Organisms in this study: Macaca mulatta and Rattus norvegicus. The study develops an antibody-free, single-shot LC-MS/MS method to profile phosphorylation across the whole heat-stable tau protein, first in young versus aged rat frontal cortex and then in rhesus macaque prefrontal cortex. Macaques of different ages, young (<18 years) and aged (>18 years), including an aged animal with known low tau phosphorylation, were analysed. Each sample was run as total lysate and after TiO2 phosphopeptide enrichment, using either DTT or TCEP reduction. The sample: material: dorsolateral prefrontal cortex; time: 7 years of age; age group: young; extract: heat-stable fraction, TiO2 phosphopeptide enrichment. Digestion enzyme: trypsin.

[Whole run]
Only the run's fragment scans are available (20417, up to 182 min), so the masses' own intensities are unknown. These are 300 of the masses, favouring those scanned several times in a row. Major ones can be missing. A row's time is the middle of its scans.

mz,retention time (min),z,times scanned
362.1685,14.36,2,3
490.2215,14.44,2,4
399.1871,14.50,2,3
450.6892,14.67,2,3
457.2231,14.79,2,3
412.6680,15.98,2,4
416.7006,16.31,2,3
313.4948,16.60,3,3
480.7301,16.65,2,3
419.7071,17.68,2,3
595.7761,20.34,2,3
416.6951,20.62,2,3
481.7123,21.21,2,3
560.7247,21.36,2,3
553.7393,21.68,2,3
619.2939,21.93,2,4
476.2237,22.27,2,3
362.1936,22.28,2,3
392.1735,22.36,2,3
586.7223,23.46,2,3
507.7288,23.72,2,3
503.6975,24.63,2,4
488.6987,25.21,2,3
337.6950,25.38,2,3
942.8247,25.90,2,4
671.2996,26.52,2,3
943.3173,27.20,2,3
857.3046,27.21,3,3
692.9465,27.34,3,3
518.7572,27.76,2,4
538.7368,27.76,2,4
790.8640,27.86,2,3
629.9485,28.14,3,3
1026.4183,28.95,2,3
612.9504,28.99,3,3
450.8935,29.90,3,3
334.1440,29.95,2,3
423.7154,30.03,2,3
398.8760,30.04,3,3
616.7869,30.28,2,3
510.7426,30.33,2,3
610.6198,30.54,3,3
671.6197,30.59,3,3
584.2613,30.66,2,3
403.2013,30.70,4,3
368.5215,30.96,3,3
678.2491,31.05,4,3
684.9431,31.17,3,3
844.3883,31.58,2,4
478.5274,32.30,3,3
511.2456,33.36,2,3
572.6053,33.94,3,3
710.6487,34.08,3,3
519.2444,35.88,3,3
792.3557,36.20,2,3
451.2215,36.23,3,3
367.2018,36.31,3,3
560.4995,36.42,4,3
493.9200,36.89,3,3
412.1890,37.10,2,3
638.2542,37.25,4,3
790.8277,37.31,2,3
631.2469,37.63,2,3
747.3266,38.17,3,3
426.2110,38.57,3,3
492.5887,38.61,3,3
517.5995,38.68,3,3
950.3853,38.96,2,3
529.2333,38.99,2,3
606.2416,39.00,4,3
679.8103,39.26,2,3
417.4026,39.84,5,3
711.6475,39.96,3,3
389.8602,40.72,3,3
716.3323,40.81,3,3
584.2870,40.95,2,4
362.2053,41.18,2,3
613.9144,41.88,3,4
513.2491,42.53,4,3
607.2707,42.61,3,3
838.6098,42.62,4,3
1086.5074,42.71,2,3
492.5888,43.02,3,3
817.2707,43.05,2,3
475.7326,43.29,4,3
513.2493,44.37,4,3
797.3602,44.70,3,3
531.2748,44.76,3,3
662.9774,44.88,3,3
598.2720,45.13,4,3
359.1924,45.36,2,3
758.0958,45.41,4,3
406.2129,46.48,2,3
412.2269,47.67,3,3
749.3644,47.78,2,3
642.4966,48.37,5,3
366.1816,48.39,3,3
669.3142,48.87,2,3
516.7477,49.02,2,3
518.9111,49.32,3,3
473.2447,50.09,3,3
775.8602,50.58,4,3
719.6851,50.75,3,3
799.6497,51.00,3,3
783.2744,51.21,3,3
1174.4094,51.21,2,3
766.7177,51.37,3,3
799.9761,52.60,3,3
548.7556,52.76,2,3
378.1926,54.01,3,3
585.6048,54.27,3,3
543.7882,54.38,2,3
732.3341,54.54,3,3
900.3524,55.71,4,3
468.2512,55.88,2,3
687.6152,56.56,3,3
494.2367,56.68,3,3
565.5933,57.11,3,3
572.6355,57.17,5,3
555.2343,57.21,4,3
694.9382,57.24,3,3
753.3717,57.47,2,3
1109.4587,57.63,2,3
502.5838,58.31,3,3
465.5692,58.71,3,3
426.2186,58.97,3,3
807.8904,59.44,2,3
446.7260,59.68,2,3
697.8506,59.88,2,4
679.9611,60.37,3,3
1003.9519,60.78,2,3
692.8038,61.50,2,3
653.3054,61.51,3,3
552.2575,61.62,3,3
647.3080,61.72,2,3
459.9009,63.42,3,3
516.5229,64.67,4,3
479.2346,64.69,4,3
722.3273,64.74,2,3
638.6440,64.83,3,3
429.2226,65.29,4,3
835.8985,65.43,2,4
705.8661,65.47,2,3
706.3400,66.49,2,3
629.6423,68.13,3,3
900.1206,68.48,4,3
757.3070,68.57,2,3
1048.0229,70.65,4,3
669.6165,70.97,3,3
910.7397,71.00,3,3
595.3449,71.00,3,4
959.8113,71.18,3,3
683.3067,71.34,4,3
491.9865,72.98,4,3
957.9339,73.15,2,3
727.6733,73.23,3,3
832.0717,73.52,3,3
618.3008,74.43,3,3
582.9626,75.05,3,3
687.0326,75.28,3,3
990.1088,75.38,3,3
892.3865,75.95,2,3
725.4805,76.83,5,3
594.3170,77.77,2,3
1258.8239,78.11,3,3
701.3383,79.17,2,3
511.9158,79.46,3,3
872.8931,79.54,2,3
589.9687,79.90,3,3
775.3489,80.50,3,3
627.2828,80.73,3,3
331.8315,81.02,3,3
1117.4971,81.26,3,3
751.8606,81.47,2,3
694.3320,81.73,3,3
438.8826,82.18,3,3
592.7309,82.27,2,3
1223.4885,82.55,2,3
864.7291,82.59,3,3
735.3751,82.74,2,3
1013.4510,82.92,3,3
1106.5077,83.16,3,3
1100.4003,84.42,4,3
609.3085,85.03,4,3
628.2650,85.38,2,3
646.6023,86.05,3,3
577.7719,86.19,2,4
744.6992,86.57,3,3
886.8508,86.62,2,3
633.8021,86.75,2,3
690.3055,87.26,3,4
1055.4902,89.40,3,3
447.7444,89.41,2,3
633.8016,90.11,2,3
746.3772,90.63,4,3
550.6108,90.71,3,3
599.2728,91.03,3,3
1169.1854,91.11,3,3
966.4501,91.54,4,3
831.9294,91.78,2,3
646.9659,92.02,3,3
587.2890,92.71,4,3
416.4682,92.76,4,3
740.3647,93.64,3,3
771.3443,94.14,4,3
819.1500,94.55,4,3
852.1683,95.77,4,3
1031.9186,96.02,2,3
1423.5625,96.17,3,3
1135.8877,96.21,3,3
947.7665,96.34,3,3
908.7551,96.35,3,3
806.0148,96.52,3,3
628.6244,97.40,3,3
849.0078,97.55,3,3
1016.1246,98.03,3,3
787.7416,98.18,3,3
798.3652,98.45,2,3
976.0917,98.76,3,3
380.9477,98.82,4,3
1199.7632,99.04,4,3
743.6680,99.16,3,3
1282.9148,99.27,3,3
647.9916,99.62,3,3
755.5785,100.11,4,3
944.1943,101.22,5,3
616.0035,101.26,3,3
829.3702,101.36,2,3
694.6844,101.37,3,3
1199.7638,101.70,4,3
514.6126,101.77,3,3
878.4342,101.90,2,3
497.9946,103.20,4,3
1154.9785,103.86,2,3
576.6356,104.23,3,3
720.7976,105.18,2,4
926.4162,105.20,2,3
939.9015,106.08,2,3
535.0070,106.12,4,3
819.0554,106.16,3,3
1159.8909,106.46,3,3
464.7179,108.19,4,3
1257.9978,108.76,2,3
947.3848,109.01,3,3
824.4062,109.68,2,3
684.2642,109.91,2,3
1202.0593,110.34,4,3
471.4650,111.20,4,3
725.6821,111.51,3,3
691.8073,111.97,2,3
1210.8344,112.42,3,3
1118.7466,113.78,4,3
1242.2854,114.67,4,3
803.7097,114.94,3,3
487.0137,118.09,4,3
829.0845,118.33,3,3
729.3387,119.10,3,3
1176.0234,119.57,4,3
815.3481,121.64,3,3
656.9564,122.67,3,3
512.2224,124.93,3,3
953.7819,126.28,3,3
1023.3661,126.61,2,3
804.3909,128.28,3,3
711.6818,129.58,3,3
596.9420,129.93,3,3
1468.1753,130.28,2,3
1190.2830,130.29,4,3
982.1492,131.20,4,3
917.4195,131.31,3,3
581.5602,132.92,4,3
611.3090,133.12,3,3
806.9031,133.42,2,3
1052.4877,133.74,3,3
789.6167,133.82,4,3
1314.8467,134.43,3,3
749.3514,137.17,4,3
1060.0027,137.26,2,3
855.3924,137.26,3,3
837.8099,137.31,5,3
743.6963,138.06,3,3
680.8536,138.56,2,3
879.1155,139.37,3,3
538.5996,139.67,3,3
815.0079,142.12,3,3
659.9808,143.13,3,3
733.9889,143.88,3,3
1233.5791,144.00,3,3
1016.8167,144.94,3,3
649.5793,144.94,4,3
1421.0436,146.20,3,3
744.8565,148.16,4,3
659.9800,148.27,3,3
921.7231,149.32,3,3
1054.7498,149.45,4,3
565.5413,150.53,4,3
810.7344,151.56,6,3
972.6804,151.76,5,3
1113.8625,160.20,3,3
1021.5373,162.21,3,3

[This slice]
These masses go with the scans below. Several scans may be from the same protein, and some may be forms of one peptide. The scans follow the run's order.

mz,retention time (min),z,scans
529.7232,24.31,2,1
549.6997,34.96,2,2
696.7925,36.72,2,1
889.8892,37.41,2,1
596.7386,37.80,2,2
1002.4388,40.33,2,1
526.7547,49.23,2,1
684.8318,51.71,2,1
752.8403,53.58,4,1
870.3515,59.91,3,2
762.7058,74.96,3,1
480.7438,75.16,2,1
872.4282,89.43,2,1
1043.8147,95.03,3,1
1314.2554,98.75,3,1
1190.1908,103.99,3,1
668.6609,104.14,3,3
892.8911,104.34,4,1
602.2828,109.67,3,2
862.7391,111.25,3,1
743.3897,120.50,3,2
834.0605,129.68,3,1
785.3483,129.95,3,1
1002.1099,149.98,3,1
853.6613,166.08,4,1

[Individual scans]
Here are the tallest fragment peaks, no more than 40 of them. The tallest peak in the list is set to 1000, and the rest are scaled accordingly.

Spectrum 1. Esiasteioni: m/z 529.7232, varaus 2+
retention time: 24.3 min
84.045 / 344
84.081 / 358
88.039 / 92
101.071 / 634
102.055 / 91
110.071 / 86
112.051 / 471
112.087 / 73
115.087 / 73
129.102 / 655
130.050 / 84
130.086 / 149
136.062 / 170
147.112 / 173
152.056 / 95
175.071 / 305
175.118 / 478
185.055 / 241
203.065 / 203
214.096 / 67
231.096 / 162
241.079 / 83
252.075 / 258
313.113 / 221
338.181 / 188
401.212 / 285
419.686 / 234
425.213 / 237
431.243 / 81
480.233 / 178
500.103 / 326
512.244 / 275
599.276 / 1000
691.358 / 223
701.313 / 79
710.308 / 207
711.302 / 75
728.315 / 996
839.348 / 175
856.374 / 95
Possible peptides: {"DSQESSSYR": 0.99}
Source protein: LIM and SH3 domain protein 1 (LASP1, F7CPT5)
Fragment ions:
84.045	immonium E-H2O
88.039	a1
101.071	immonium Q
102.055	immonium E
112.087	immonium R-NH3
175.071	a2
175.118	y1
185.055	b2-H2O
203.065	b2
313.113	b3-H2O
338.181	y2
419.686	y7-H2O++
425.213	y3
512.244	y4
599.276	y5
710.308	y6-H2O
728.315	y6
839.348	y7-NH3
856.374	y7

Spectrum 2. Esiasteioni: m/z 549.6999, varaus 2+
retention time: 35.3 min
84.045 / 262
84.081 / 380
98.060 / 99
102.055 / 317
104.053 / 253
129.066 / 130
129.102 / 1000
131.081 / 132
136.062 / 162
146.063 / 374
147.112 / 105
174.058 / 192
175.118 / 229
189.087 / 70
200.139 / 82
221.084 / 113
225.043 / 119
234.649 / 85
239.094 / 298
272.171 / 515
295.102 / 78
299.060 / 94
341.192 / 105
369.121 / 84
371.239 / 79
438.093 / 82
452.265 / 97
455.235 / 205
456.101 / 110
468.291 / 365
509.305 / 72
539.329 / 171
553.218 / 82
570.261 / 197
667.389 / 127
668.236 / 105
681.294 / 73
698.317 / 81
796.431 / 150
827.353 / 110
Possible peptides: {"[+42.0106]-MEQDNS[+79.9663]PR": 0.99}
Source protein: Protein phosphatase 1 regulatory subunit 1A (EGK_03740, A0A8J8XGA7)
Fragment ions:
84.045	immonium E-H2O
102.055	immonium E
104.053	immonium M
146.063	a1
174.058	b1
175.118	y1
272.171	y2
341.192	y3-H3PO4
455.235	y4-H3PO4
570.261	y5-H3PO4
668.236	y5
698.317	y6-H3PO4

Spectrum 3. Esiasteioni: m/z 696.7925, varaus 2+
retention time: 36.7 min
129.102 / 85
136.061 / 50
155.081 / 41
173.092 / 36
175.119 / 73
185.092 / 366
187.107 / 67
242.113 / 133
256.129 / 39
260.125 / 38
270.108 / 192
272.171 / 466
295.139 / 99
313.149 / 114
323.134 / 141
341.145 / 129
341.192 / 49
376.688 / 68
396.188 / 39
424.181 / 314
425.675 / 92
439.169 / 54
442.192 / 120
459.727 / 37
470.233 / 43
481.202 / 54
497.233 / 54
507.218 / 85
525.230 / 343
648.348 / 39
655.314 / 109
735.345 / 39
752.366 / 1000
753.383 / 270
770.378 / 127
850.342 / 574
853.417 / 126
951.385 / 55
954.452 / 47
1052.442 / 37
Possible peptides: {"[-17.0265]-QASATTPGQES[+79.9663]PR": 0.99}
Source protein: Zinc finger piccolo-type domain-containing protein (EGK_11633, G7MIM0)
Fragment ions:
155.081	a2
173.092	internal AT
175.119	y1
242.113	a3
256.129	internal TPG
260.125	internal SAT
270.108	b3
272.171	y2
313.149	a4
323.134	b4-H2O
341.145	b4
341.192	y3-H3PO4
376.688	y7-H3PO4++
424.181	b5-H2O
425.675	y7++
439.169	y3
442.192	b5
470.233	y4-H3PO4
525.230	b6-H2O
655.314	y6-H3PO4
752.366	y7-H3PO4
850.342	y7
853.417	y8-H3PO4
951.385	y8
1052.442	y9

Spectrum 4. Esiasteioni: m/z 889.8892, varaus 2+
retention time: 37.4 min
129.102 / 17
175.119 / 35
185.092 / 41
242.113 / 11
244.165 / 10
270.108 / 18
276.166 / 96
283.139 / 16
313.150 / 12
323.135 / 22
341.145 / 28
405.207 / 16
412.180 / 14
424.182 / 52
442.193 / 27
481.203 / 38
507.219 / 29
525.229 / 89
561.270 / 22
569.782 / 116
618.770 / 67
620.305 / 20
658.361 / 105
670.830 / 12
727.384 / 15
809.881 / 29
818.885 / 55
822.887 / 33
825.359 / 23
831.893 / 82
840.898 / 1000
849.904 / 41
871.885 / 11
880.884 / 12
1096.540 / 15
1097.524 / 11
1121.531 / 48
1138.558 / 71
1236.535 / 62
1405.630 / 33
Compared with scan 3, the neutral mass is about 386.19 Da heavier. The peaks in common include scan 3's b3, b4, b5 and y1. Shifted by that mass, divided by the ion's charge: scan 3's y2 to 658.361 (y5 here), y7 to 1236.535 (y10 here), y7++ to 618.770 (y10++ here).
Possible peptides: {"[-17.0265]-QASATTPGQES[+79.9663]PRETR": 0.99}
Source protein: Zinc finger piccolo-type domain-containing protein (EGK_11633, G7MIM0)
Fragment ions:
175.119	y1
242.113	a3
270.108	b3
276.166	y2
283.139	internal PGQ
313.150	a4
323.135	b4-H2O
341.145	b4
405.207	y3
412.180	internal PGQE
424.182	b5-H2O
442.193	b5
525.229	b6-H2O
569.782	y10-H3PO4++
618.770	y10++
620.305	y11-H3PO4++
658.361	y5
670.830	y12-H3PO4++
727.384	y6-H3PO4
840.898	precursor-H3PO4++
880.884	precursor-H2O++
1138.558	y10-H3PO4
1236.535	y10
1405.630	b14-H3PO4

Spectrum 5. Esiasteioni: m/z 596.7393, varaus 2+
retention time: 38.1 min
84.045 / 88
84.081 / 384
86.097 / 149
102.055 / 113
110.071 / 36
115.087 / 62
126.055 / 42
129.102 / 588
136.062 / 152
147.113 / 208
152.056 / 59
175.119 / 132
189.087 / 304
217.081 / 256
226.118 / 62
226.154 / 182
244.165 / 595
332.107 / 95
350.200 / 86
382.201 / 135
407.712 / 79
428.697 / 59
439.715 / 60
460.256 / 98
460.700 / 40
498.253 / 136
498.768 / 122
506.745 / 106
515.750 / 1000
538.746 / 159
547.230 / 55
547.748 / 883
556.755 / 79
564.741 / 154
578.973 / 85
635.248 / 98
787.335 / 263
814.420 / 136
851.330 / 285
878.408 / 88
Possible peptides: {"SEDM[+15.9949]RFS[+79.9663]PK": 0.99}
Source protein: TP53-binding protein 1 (TP53BP1, H9EW55)
Fragment ions:
84.045	immonium E-H2O
84.081	immonium K-NH3
102.055	immonium E
129.102	y1-H2O
147.113	y1
189.087	a2
217.081	b2
226.154	y2-H2O
244.165	y2
332.107	b3
382.201	y6-H3PO4++
439.715	y7-H3PO4++
460.256	y4-H3PO4
547.748	precursor-H3PO4++
564.741	precursor-CH4SO++
635.248	b5
851.330	b7-H3PO4

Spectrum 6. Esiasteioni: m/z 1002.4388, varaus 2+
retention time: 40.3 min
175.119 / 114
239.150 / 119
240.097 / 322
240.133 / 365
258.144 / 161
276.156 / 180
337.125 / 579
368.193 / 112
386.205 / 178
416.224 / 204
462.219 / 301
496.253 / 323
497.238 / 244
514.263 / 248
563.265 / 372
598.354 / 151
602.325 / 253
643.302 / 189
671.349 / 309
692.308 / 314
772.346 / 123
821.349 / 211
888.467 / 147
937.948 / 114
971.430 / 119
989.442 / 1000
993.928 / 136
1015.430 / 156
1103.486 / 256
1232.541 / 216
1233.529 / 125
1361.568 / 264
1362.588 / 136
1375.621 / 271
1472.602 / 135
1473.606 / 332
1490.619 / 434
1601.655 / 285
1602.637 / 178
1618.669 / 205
Possible peptides: {"[+42.0106]-SQKQEEENPAEETGEEK": 0.99}
Source protein: Alpha-endosulfine (ENSA, A0A1D5QWW1)
Fragment ions:
240.097	b2-H2O
258.144	y2-H2O
276.156	y2
368.193	b3-H2O
386.205	b3
462.219	y4
496.253	b4-H2O
497.238	b4-NH3
514.263	b4
563.265	y5
643.302	b5
692.308	y6
772.346	b6
821.349	y7
971.430	y9-H2O
989.442	y9
993.928	precursor-NH3++
1015.430	b8
1103.486	y10
1232.541	y11
1361.568	y12
1472.602	y13-H2O
1490.619	y13
1601.655	y14-NH3
1618.669	y14

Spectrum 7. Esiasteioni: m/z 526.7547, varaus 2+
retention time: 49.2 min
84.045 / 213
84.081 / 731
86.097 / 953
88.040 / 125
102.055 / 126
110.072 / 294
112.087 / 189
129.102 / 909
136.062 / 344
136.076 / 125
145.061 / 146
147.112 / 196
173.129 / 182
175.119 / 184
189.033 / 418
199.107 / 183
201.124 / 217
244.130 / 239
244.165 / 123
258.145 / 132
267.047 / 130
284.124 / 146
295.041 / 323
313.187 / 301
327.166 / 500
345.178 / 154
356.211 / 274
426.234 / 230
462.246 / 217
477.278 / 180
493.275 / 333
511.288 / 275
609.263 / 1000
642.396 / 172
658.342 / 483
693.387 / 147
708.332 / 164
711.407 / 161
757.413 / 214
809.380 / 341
Possible peptides: {"SGVTVPTS[+79.9663]PK": 0.98}
Source protein: Programmed cell death protein 4 (PDCD4, G7N146)
Fragment ions:
84.081	immonium K-NH3
129.102	y1-H2O
145.061	b2
147.112	y1
244.130	b3
244.165	y2
258.145	internal GVT
313.187	y3-H3PO4
327.166	b4-H2O
345.178	b4
426.234	b5-H2O
511.288	y5-H3PO4
609.263	y5
708.332	y6
711.407	y7-H3PO4
809.380	y7

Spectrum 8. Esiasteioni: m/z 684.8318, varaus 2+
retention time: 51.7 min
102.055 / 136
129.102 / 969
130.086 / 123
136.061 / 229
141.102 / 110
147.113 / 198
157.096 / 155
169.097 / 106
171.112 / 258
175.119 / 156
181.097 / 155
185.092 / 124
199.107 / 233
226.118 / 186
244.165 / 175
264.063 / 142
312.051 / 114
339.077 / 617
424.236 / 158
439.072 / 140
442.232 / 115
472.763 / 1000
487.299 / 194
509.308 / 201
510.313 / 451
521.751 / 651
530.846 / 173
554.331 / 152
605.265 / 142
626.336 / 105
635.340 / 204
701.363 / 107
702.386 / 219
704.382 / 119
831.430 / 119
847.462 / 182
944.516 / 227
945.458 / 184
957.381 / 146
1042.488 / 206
Possible peptides: {"GAPTPPAATPPS[+79.9663]PK": 0.80, "GAPTPPAAT[+79.9663]PPSPK": 0.10}
Too few site-determining ions to place the modification firmly.
Source protein: Nascent polypeptide associated complex subunit alpha (NACA, A0A1D5QEZ4)
Fragment ions for the leading candidate:
129.102	y1-H2O
130.086	y1-NH3
147.113	y1
226.118	b3
244.165	y2
424.236	y9-H3PO4++
472.763	y10-H3PO4++
521.751	y10++
605.265	y5
847.462	y9-H3PO4
944.516	y10-H3PO4
1042.488	y10

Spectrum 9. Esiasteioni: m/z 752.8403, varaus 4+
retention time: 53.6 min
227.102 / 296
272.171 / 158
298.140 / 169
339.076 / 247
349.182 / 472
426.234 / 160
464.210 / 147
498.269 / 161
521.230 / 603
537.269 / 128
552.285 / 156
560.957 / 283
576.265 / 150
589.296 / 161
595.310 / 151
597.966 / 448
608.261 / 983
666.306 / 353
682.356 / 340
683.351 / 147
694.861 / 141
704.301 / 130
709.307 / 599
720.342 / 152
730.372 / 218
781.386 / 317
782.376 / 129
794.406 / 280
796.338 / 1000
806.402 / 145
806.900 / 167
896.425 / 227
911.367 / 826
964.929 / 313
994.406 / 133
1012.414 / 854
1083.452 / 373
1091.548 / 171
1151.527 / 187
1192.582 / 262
Possible peptides: {"[-17.0265]-QEKPAEKPAETPVATS[+79.9663]PTATDSTSGDSSR": 0.80, "[-17.0265]-QEKPAEKPAETPVAT[+79.9663]SPTATDSTSGDSSR": 0.10, "[-17.0265]-QEKPAEKPAETPVATSPT[+79.9663]ATDSTSGDSSR": 0.05}
Too few site-determining ions to place the modification firmly.
Source protein: UV excision repair protein RAD23 (RAD23B, H9YX93)
Fragment ions for the leading candidate:
298.140	internal PAE
349.182	y3
426.234	internal EKPA
464.210	y4
521.230	y5
537.269	b5
595.310	internal PAETPV
608.261	y6
666.306	b6
694.861	b13++
709.307	y7
730.372	b14++
794.406	b7
796.338	y8
911.367	y9
994.406	y10-H2O
1012.414	y10
1083.452	y11
1192.582	b11

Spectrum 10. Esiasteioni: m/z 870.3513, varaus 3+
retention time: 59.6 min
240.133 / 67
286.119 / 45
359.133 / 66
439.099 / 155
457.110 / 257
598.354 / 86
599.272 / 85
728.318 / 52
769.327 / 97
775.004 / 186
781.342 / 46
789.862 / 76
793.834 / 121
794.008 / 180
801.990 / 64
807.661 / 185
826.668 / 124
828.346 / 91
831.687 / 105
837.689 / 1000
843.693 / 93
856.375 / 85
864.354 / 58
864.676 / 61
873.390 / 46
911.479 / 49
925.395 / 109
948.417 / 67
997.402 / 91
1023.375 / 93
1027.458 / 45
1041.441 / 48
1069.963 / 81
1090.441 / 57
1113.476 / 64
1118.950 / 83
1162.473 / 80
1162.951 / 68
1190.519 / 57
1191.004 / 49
Against scan 1, this peptide measures about 1550.60 Da heavier. The peaks in common include scan 1's y5, y6 and y7.
Possible peptides: {"MGPSGGEGMEPERRDS[+79.9663]QESSSYR": 0.90}
Source protein: LIM and SH3 domain protein 1 (LASP1, F7CPT5)
Fragment ions:
286.119	b3
599.272	y5
728.318	y6
789.862	y13-H3PO4++
793.834	b15++
807.661	y21+++
826.668	y22+++
828.346	b16-H3PO4++
837.689	precursor-H3PO4+++
856.375	y7
864.354	precursor-H2O+++
864.676	precursor-NH3+++
925.395	y8-H3PO4
948.417	y16-H3PO4++
997.402	y16++
1023.375	y8
1041.441	y18-H3PO4++
1069.963	y19-H3PO4++
1090.441	y18++
1113.476	y20-H3PO4++
1118.950	y19++
1162.473	y20++
1190.519	y22-H3PO4++

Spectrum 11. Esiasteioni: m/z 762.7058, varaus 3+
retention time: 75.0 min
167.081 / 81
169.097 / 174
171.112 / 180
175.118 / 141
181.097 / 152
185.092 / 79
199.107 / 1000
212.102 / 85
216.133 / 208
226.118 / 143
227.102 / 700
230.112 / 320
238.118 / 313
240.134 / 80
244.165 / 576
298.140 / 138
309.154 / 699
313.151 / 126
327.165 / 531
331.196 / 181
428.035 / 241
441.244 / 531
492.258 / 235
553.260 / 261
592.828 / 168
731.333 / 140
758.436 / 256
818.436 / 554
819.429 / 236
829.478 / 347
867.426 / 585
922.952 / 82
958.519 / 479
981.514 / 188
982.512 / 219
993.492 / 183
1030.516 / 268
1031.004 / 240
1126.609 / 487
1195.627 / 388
Possible peptides: {"PEPTQPGASKS[+79.9663]PAEAATALASPK": 0.85, "other": 0.15}
Source protein: Neural cell adhesion molecule 1 (NCAM1, A0A1D5R867)
Fragment ions:
167.081	internal SP-H2O
169.097	internal PA
185.092	internal SP
199.107	a2
212.102	internal TQ-H2O
216.133	internal SK
226.118	internal QP
227.102	b2
230.112	internal TQ
244.165	y2
298.140	internal PAE
309.154	internal PTQ-H2O
313.151	internal PGAS
327.165	internal PTQ
331.196	y3
441.244	internal PGASK
553.260	b5
758.436	y8
818.436	y18-H3PO4++
829.478	y9
867.426	y18++
958.519	y10
981.514	y21-H3PO4++
993.492	b10
1126.609	y12
1195.627	y13-H3PO4

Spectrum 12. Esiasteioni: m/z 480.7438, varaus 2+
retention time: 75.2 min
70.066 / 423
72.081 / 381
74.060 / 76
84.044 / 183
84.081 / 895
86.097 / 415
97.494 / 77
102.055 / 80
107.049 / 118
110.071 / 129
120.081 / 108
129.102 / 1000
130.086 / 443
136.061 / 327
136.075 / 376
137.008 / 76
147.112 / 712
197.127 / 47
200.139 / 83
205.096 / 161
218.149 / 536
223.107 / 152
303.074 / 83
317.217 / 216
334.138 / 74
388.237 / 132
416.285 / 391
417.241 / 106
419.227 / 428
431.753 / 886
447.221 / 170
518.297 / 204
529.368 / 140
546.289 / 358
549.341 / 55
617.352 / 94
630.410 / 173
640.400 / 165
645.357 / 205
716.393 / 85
Possible peptides: {"S[+79.9663]YTLVVAK": 0.98}
Source protein: Erythrocyte membrane protein band 4.1 like 2 (EPB41L2, F7BWK5)
Fragment ions:
72.081	immonium V
74.060	immonium T
84.081	immonium K-NH3
86.097	immonium L/I
129.102	y1-H2O
130.086	y1-NH3
136.075	immonium Y
147.112	y1
200.139	y2-H2O
218.149	y2
303.074	a2
317.217	y3
334.138	b3-H3PO4
388.237	y7-H2O++
416.285	y4
431.753	precursor-H3PO4++
447.221	b4-H3PO4
529.368	y5
546.289	b5-H3PO4
630.410	y6
645.357	b6-H3PO4
716.393	b7-H3PO4

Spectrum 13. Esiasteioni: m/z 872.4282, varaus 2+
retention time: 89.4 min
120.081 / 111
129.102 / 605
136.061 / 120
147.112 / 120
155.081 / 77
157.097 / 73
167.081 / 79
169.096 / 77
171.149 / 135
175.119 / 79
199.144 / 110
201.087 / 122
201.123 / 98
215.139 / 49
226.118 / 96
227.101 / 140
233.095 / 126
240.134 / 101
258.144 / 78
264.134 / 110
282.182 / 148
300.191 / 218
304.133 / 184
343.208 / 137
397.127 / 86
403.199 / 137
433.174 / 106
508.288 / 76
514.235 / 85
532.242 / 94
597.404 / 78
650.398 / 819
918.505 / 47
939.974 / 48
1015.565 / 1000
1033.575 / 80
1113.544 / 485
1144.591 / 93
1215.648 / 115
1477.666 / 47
Possible peptides: {"VVTMAEPGAAS[+79.9663]PPLPAR": 0.99}
Source protein: Transmembrane protein 145 (TMEM145, F7GVZ5)
Fragment ions:
155.081	internal PG
169.096	internal PA
171.149	a2
175.119	y1
199.144	b2
201.087	internal AE
201.123	internal VT
226.118	internal PGA
227.101	internal EP
233.095	internal TM
282.182	b3-H2O
300.191	b3
304.133	internal TMA
343.208	y3
403.199	internal VTMA
433.174	internal TMAE
508.288	y11-H3PO4++
650.398	y6
1015.565	y11-H3PO4
1113.544	y11
1215.648	y13-H3PO4

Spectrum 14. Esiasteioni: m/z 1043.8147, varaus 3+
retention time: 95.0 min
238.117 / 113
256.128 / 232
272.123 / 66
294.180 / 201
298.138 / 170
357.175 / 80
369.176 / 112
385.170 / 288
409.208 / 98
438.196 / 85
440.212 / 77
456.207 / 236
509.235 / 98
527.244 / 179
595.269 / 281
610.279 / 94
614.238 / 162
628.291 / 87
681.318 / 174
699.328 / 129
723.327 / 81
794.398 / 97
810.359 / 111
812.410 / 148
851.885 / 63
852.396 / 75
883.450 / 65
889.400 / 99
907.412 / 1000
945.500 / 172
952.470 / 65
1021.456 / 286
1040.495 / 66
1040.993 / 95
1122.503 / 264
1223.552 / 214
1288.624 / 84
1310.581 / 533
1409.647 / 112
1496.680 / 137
Possible peptides: {"SPAEAATALAS[+79.9663]PKSEAASVSTTNPSQGEDFK": 0.95}
Source protein: Neural cell adhesion molecule 1 (NCAM1, A0A1D5R867)
Fragment ions:
238.117	b3-H2O
256.128	b3
272.123	internal AEA
294.180	y2
298.138	y5++
357.175	a4
369.176	internal PAEA
385.170	b4
409.208	y3
438.196	b5-H2O
440.212	internal PAEAA
456.207	b5
509.235	b6-H2O
527.244	b6
595.269	y5
610.279	b7-H2O
614.238	internal PSQGED
628.291	b7
681.318	b8-H2O
699.328	b8
723.327	y6
794.398	b9-H2O
810.359	y7
812.410	b9
851.885	b18-H2O++
883.450	b10
889.400	y8-H2O
907.412	y8
952.470	b11-H3PO4
1021.456	y9
1040.495	y20++
1040.993	y20++ isotope
1122.503	y10
1223.552	y11
1288.624	y26-H3PO4++
1310.581	y12
1409.647	y13
1496.680	y14

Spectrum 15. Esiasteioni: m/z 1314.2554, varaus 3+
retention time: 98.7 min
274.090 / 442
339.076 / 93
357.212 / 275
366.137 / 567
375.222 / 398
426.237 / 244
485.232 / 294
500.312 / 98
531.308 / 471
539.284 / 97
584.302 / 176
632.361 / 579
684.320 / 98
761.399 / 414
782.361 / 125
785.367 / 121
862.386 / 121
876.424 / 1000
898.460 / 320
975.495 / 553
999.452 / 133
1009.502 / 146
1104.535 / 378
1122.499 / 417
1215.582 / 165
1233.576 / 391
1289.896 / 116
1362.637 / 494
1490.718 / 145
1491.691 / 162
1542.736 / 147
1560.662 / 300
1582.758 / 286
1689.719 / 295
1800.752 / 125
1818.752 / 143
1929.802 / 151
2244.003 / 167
Possible peptides: {"VQGEAVSNIQENTQTPTVQEES[+79.9663]EEEEVDETGVEVK": 0.90, "VQGEAVSNIQENTQTPT[+79.9663]VQEESEEEEVDETGVEVK": 0.05}
Too few site-determining ions to place the modification firmly.
Source protein: Nascent polypeptide associated complex subunit alpha (NACA, A0A1D5QEZ4)
Fragment ions for the leading candidate:
357.212	y3-H2O
375.222	y3
485.232	b5
531.308	y5
584.302	b6
632.361	y6
684.320	internal PTVQEE
761.399	y7
785.367	b8
876.424	y8
898.460	b9
975.495	y9
1009.502	b10-NH3
1104.535	y10
1122.499	y20-H3PO4++
1215.582	y11-H2O
1233.576	y11
1362.637	y12
1689.719	y15-H3PO4
1818.752	y16-H3PO4
2244.003	y20-H3PO4

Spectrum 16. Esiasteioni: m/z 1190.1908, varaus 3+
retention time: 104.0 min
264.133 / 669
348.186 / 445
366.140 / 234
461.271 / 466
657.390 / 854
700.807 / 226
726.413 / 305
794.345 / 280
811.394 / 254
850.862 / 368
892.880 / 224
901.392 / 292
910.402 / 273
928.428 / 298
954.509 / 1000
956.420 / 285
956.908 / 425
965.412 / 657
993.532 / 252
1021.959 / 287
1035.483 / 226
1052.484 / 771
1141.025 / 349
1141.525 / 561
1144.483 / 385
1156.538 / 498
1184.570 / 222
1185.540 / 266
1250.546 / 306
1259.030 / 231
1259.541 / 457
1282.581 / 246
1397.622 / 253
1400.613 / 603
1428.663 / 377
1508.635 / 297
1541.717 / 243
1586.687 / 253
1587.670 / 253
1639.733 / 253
Possible peptides: {"MESLSSHRIDEDGENTQIEDTEPMS[+79.9663]PVLNSK": 0.99}
Source protein: TP53-binding protein 1 (TP53BP1, H9EW55)
Fragment ions:
348.186	y3
461.271	y4
657.390	y6
700.807	b12++
726.413	y7-H3PO4
850.862	b15++
892.880	b16-NH3++
901.392	b16++
910.402	b8-H2O
928.428	b8
954.509	y9-H3PO4
956.420	b17-H2O++
956.908	b17-NH3++
965.412	b17++
1021.959	b18++
1052.484	y9
1156.538	b10
1250.546	b22-NH3++
1259.030	b22++
1259.541	b22++ isotope
1282.581	y11
1397.622	y12
1400.613	b12
1428.663	y13-H3PO4
1508.635	y13-H2O
1586.687	b14
1639.733	y14

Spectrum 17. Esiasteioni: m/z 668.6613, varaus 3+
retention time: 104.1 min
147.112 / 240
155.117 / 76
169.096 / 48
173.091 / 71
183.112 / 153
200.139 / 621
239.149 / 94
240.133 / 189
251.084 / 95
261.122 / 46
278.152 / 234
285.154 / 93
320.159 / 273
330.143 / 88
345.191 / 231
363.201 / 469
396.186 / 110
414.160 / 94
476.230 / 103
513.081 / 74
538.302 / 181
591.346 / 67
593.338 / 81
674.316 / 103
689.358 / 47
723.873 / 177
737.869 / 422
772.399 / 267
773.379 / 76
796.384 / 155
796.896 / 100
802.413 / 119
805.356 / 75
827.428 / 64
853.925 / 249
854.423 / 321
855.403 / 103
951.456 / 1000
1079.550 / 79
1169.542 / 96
Possible peptides: {"AKYPS[+79.9663]LGQKPGGSDFLMK": 0.99}
Source protein: Alpha-endosulfine (ENSA, A0A1D5QWW1)
Fragment ions:
147.112	y1
183.112	b2-NH3
200.139	b2
261.122	y2-NH3
278.152	y2
345.191	b3-H2O
363.201	b3
414.160	internal PGGSD
476.230	y9++
538.302	y4
689.358	y13++
723.873	y14-H3PO4++
772.399	y15-H3PO4++
853.925	y16-H3PO4++
854.423	y16-H3PO4++ isotope
855.403	b16-NH3++
951.456	y9
1079.550	y10

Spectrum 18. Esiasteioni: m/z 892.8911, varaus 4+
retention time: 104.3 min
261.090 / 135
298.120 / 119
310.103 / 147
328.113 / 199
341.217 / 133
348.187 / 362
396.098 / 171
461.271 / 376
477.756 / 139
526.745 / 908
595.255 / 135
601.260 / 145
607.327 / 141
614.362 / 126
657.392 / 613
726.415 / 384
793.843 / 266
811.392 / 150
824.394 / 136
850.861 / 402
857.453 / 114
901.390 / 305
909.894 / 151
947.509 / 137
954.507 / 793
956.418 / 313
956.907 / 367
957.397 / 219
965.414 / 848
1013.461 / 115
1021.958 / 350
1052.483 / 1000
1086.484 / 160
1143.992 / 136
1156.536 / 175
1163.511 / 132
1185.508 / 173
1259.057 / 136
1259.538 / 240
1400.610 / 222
Same neutral mass as scan 16, at another charge and at about the same time. Shared peaks include that scan's b15++, b16++, b17++, b18++, y3, y4, y6 and y9.
Possible peptides: {"MESLSSHRIDEDGENTQIEDTEPMS[+79.9663]PVLNSK": 0.99}
Source protein: TP53-binding protein 1 (TP53BP1, H9EW55)
Fragment ions:
261.090	b2
348.187	y3
396.098	internal PMS[+79.9663]
461.271	y4
477.756	y9-H3PO4++
526.745	y9++
601.260	b16+++
657.392	y6
726.415	y7-H3PO4
793.843	b14++
824.394	y7
850.861	b15++
857.453	y8-H3PO4
901.390	b16++
954.507	y9-H3PO4
956.418	b17-H2O++
956.907	b17-NH3++
965.414	b17++
1021.958	b18++
1052.483	y9
1086.484	b19++
1143.992	b20++
1156.536	b10
1163.511	y10-H2O
1185.508	b21-H2O++
1400.610	b12

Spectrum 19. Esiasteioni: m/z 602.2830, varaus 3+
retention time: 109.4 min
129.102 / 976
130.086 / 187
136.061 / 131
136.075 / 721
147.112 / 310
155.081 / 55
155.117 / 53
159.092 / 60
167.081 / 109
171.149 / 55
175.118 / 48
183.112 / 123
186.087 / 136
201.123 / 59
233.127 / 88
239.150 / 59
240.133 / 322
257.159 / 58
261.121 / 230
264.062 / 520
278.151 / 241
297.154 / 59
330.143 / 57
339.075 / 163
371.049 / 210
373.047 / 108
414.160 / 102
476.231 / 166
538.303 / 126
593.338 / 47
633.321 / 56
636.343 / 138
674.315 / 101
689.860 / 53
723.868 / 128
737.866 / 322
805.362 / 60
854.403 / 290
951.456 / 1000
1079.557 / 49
Relative to scan 17, the neutral mass is about 199.13 Da lighter. Recurring here: scan 17's y1, y2, y4, y9, y9++ and y10.
Possible peptides: {"YPS[+79.9663]LGQKPGGSDFLMK": 0.99}
Source protein: Alpha-endosulfine (ENSA, A0A1D5QWW1)
Fragment ions:
129.102	y1-H2O
130.086	y1-NH3
136.075	immonium Y
147.112	y1
155.081	internal PG
186.087	internal GQ
233.127	a2
257.159	internal QK
261.121	b2
278.151	y2
330.143	b3-H3PO4
414.160	internal PGGSD
476.231	y9++
538.303	y4
723.868	y14-H3PO4++
854.403	y8
951.456	y9
1079.557	y10

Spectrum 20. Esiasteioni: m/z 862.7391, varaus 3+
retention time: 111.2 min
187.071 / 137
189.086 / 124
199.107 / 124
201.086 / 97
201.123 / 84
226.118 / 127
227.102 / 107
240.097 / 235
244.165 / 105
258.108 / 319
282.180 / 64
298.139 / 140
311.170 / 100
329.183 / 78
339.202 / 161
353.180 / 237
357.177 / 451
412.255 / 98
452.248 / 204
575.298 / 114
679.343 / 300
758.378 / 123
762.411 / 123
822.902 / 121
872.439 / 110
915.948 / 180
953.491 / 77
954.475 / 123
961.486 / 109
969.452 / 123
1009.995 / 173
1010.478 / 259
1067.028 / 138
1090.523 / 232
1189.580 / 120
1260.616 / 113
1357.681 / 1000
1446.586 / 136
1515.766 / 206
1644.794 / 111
Possible peptides: {"TSS[+79.9663]VLGMSVESAPAVEEEKGEELK": 0.90}
Source protein: TP53-binding protein 1 (TP53BP1, H9EW55)
Fragment ions:
187.071	internal GE
189.086	b2
258.108	b3-H3PO4
339.202	internal APAV
357.177	b4-H3PO4
575.298	y5
679.343	y12++
758.378	y14++
822.902	y15++
872.439	y16++
915.948	y17++
961.486	y8
1009.995	y19++
1090.523	y9
1189.580	y10
1260.616	y11
1357.681	y12
1515.766	y14
1644.794	y15

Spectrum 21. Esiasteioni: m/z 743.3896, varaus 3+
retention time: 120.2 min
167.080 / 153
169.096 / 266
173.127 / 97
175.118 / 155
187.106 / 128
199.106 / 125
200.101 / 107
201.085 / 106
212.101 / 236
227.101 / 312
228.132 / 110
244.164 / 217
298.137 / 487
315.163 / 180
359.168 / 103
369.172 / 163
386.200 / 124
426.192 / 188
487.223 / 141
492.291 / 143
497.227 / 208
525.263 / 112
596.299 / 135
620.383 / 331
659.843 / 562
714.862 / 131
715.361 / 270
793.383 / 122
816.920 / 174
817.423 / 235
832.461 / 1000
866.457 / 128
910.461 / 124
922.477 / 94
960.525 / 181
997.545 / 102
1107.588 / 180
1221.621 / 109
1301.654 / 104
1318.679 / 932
Possible peptides: unknown

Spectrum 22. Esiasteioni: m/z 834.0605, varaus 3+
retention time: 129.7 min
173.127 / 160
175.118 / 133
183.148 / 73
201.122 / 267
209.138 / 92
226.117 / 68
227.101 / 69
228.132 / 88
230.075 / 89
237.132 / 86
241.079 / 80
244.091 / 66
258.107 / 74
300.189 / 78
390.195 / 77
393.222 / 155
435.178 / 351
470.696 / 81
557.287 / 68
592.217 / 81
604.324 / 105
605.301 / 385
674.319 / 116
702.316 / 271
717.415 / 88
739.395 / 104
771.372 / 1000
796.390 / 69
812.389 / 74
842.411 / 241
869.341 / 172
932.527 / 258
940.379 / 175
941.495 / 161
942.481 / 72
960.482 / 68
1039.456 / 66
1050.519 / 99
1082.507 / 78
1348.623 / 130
Possible peptides: {"SLVQESLSTNSSDLVAPS[+79.9663]PDAFR": 0.99}
Source protein: TP53-binding protein 1 (TP53BP1, H9EW55)
Fragment ions:
173.127	a2
175.118	y1
201.122	b2
228.132	internal VQ
258.107	internal QE
300.189	b3
393.222	y3
435.178	y7++
470.696	y8++
557.287	b5
605.301	y5
674.319	y6-H3PO4
739.395	b7-H2O
771.372	y7-H3PO4
842.411	y8-H3PO4
869.341	y7
940.379	y8
1039.456	y9
1348.623	b13

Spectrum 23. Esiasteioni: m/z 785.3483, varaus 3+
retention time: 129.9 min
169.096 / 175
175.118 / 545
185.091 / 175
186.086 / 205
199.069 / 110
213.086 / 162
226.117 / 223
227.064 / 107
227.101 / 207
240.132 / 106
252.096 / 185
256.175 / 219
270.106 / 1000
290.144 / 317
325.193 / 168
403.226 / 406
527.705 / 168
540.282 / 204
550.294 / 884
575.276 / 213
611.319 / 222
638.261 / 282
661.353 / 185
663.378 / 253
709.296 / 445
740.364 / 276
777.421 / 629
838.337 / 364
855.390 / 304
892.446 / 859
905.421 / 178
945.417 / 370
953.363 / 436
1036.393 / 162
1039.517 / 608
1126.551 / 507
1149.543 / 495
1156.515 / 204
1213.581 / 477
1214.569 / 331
Possible peptides: {"RVS[+79.9663]SQAEDTSSSFDNLFIDR": 0.75, "RVSS[+79.9663]QAEDTSSSFDNLFIDR": 0.20}
Too few site-determining ions to place the modification firmly.
Source protein: DNA-directed RNA polymerase II subunit GRINL1A (GRINL1A, H9G076)
Fragment ions for the leading candidate:
175.118	y1
256.175	b2
290.144	y2
325.193	b3-H3PO4
403.226	y3
527.705	b9++
540.282	b5-H3PO4
550.294	y4
611.319	b6-H3PO4
638.261	b5
663.378	y5
709.296	b6
740.364	b7-H3PO4
777.421	y6
838.337	b7
855.390	b8-H3PO4
892.446	y7
953.363	b8
1036.393	b9-H2O
1039.517	y8
1126.551	y9
1213.581	y10

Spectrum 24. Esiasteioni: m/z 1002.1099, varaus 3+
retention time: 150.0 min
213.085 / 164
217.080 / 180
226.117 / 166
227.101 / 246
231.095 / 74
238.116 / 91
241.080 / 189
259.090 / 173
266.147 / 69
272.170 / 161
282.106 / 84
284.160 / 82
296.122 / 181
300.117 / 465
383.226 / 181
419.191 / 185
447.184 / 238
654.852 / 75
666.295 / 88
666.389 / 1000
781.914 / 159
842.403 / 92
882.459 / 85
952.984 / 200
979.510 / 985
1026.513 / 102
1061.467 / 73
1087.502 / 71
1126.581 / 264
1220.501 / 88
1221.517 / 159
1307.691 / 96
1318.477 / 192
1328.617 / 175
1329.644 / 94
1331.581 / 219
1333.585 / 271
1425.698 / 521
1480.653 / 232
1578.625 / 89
Possible peptides: {"KTS[+79.9663]FDQDSDVDIFPSDFPSEPPSLPR with an M+1 precursor": 0.35, "KTSFDQDS[+79.9663]DVDIFPSDFPSEPPSLPR with an M+1 precursor": 0.30, "KT[+79.9663]SFDQDSDVDIFPSDFPSEPPSLPR with an M+1 precursor": 0.20}
Too few site-determining ions to place the modification firmly.
Source protein: DNA topoisomerase 2 (TOP2B, F7E563)
Fragment ions for the leading candidate:
217.080	internal SE
227.101	internal EP
272.170	y2
282.106	internal PSD-H2O
300.117	internal PSD
447.184	internal FPSD
666.389	y6
882.459	y8
979.510	y9
1126.581	y10
1220.501	b11-H3PO4
1318.477	b11
1333.585	b12-H3PO4
1425.698	y13
1480.653	b13-H3PO4
1578.625	b13

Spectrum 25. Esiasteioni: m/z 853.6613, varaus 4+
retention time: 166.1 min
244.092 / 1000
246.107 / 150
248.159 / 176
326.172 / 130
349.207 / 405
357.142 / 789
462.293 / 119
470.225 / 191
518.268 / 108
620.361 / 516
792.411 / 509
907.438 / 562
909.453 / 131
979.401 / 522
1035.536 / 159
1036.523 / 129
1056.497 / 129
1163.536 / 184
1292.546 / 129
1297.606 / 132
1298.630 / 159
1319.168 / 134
Possible peptides: unknown

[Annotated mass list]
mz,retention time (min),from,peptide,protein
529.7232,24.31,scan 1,DSQESSSYR,LASP1
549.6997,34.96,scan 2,[+42.0106]-MEQDNS[+79.9663]PR,Protein phosphatase 1 regulatory subunit 1A (A0A8J8XGA7)
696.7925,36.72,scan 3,[-17.0265]-QASATTPGQES[+79.9663]PR,Zinc finger piccolo-type domain-containing protein (G7MIM0)
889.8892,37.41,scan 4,[-17.0265]-QASATTPGQES[+79.9663]PRETR,Zinc finger piccolo-type domain-containing protein (G7MIM0)
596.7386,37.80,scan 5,SEDM[+15.9949]RFS[+79.9663]PK,TP53BP1
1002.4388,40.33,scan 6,[+42.0106]-SQKQEEENPAEETGEEK,ENSA
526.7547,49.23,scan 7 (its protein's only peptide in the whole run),SGVTVPTS[+79.9663]PK,PDCD4 (rests on one peptide)
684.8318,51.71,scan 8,GAPTPPAATPPS[+79.9663]PK (site uncertain),NACA
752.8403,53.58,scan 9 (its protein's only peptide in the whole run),[-17.0265]-QEKPAEKPAETPVATS[+79.9663]PTATDSTSGDSSR (site uncertain),RAD23B (rests on one peptide)
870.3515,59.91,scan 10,MGPSGGEGMEPERRDS[+79.9663]QESSSYR,LASP1
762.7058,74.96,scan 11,PEPTQPGASKS[+79.9663]PAEAATALASPK,NCAM1
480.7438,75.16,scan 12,S[+79.9663]YTLVVAK,EPB41L2
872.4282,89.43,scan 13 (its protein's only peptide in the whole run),VVTMAEPGAAS[+79.9663]PPLPAR,TMEM145 (rests on one peptide)
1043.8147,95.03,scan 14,SPAEAATALAS[+79.9663]PKSEAASVSTTNPSQGEDFK,NCAM1
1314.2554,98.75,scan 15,VQGEAVSNIQENTQTPTVQEES[+79.9663]EEEEVDETGVEVK (site uncertain),NACA
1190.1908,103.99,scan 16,MESLSSHRIDEDGENTQIEDTEPMS[+79.9663]PVLNSK,TP53BP1
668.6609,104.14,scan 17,AKYPS[+79.9663]LGQKPGGSDFLMK,ENSA
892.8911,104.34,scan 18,MESLSSHRIDEDGENTQIEDTEPMS[+79.9663]PVLNSK,TP53BP1
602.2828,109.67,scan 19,YPS[+79.9663]LGQKPGGSDFLMK,ENSA
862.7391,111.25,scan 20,TSS[+79.9663]VLGMSVESAPAVEEEKGEELK,TP53BP1
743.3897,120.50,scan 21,not assigned,-
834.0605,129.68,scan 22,SLVQESLSTNSSDLVAPS[+79.9663]PDAFR,TP53BP1
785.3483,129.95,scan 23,RVS[+79.9663]SQAEDTSSSFDNLFIDR (site uncertain),GRINL1A
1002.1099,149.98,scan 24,KTS[+79.9663]FDQDSDVDIFPSDFPSEPPSLPR with an M+1 precursor (site uncertain),TOP2B
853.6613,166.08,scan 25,not assigned,-

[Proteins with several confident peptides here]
- Scans 1 and 10: 2 peptides of LIM and SH3 domain protein 1 (LASP1, F7CPT5). These scans cover residues 131-153 of its 261 residues.
- Scans 3 and 4: 2 peptides of Zinc finger piccolo-type domain-containing protein (EGK_11633, G7MIM0). These scans cover residues 70-85 of its 4131 residues.
- Scans 5, 16, 18, 20 and 22: 4 peptides of TP53-binding protein 1 (TP53BP1, H9EW55). These scans cover residues 122-145, 264-272, 354-376 and 533-563 of its 1977 residues.
- Scans 6, 17 and 19: 3 peptides of Alpha-endosulfine (ENSA, A0A1D5QWW1). These scans cover residues 2-18 and 39-56 of its 159 residues.
- Scans 8 and 15: 2 peptides of Nascent polypeptide associated complex subunit alpha (NACA, A0A1D5QEZ4). These scans cover residues 1037-1050 and 1916-1950 of its 1986 residues.
- Scans 11 and 14: 2 peptides of Neural cell adhesion molecule 1 (NCAM1, A0A1D5R867). These scans cover residues 986-1026 of its 1119 residues.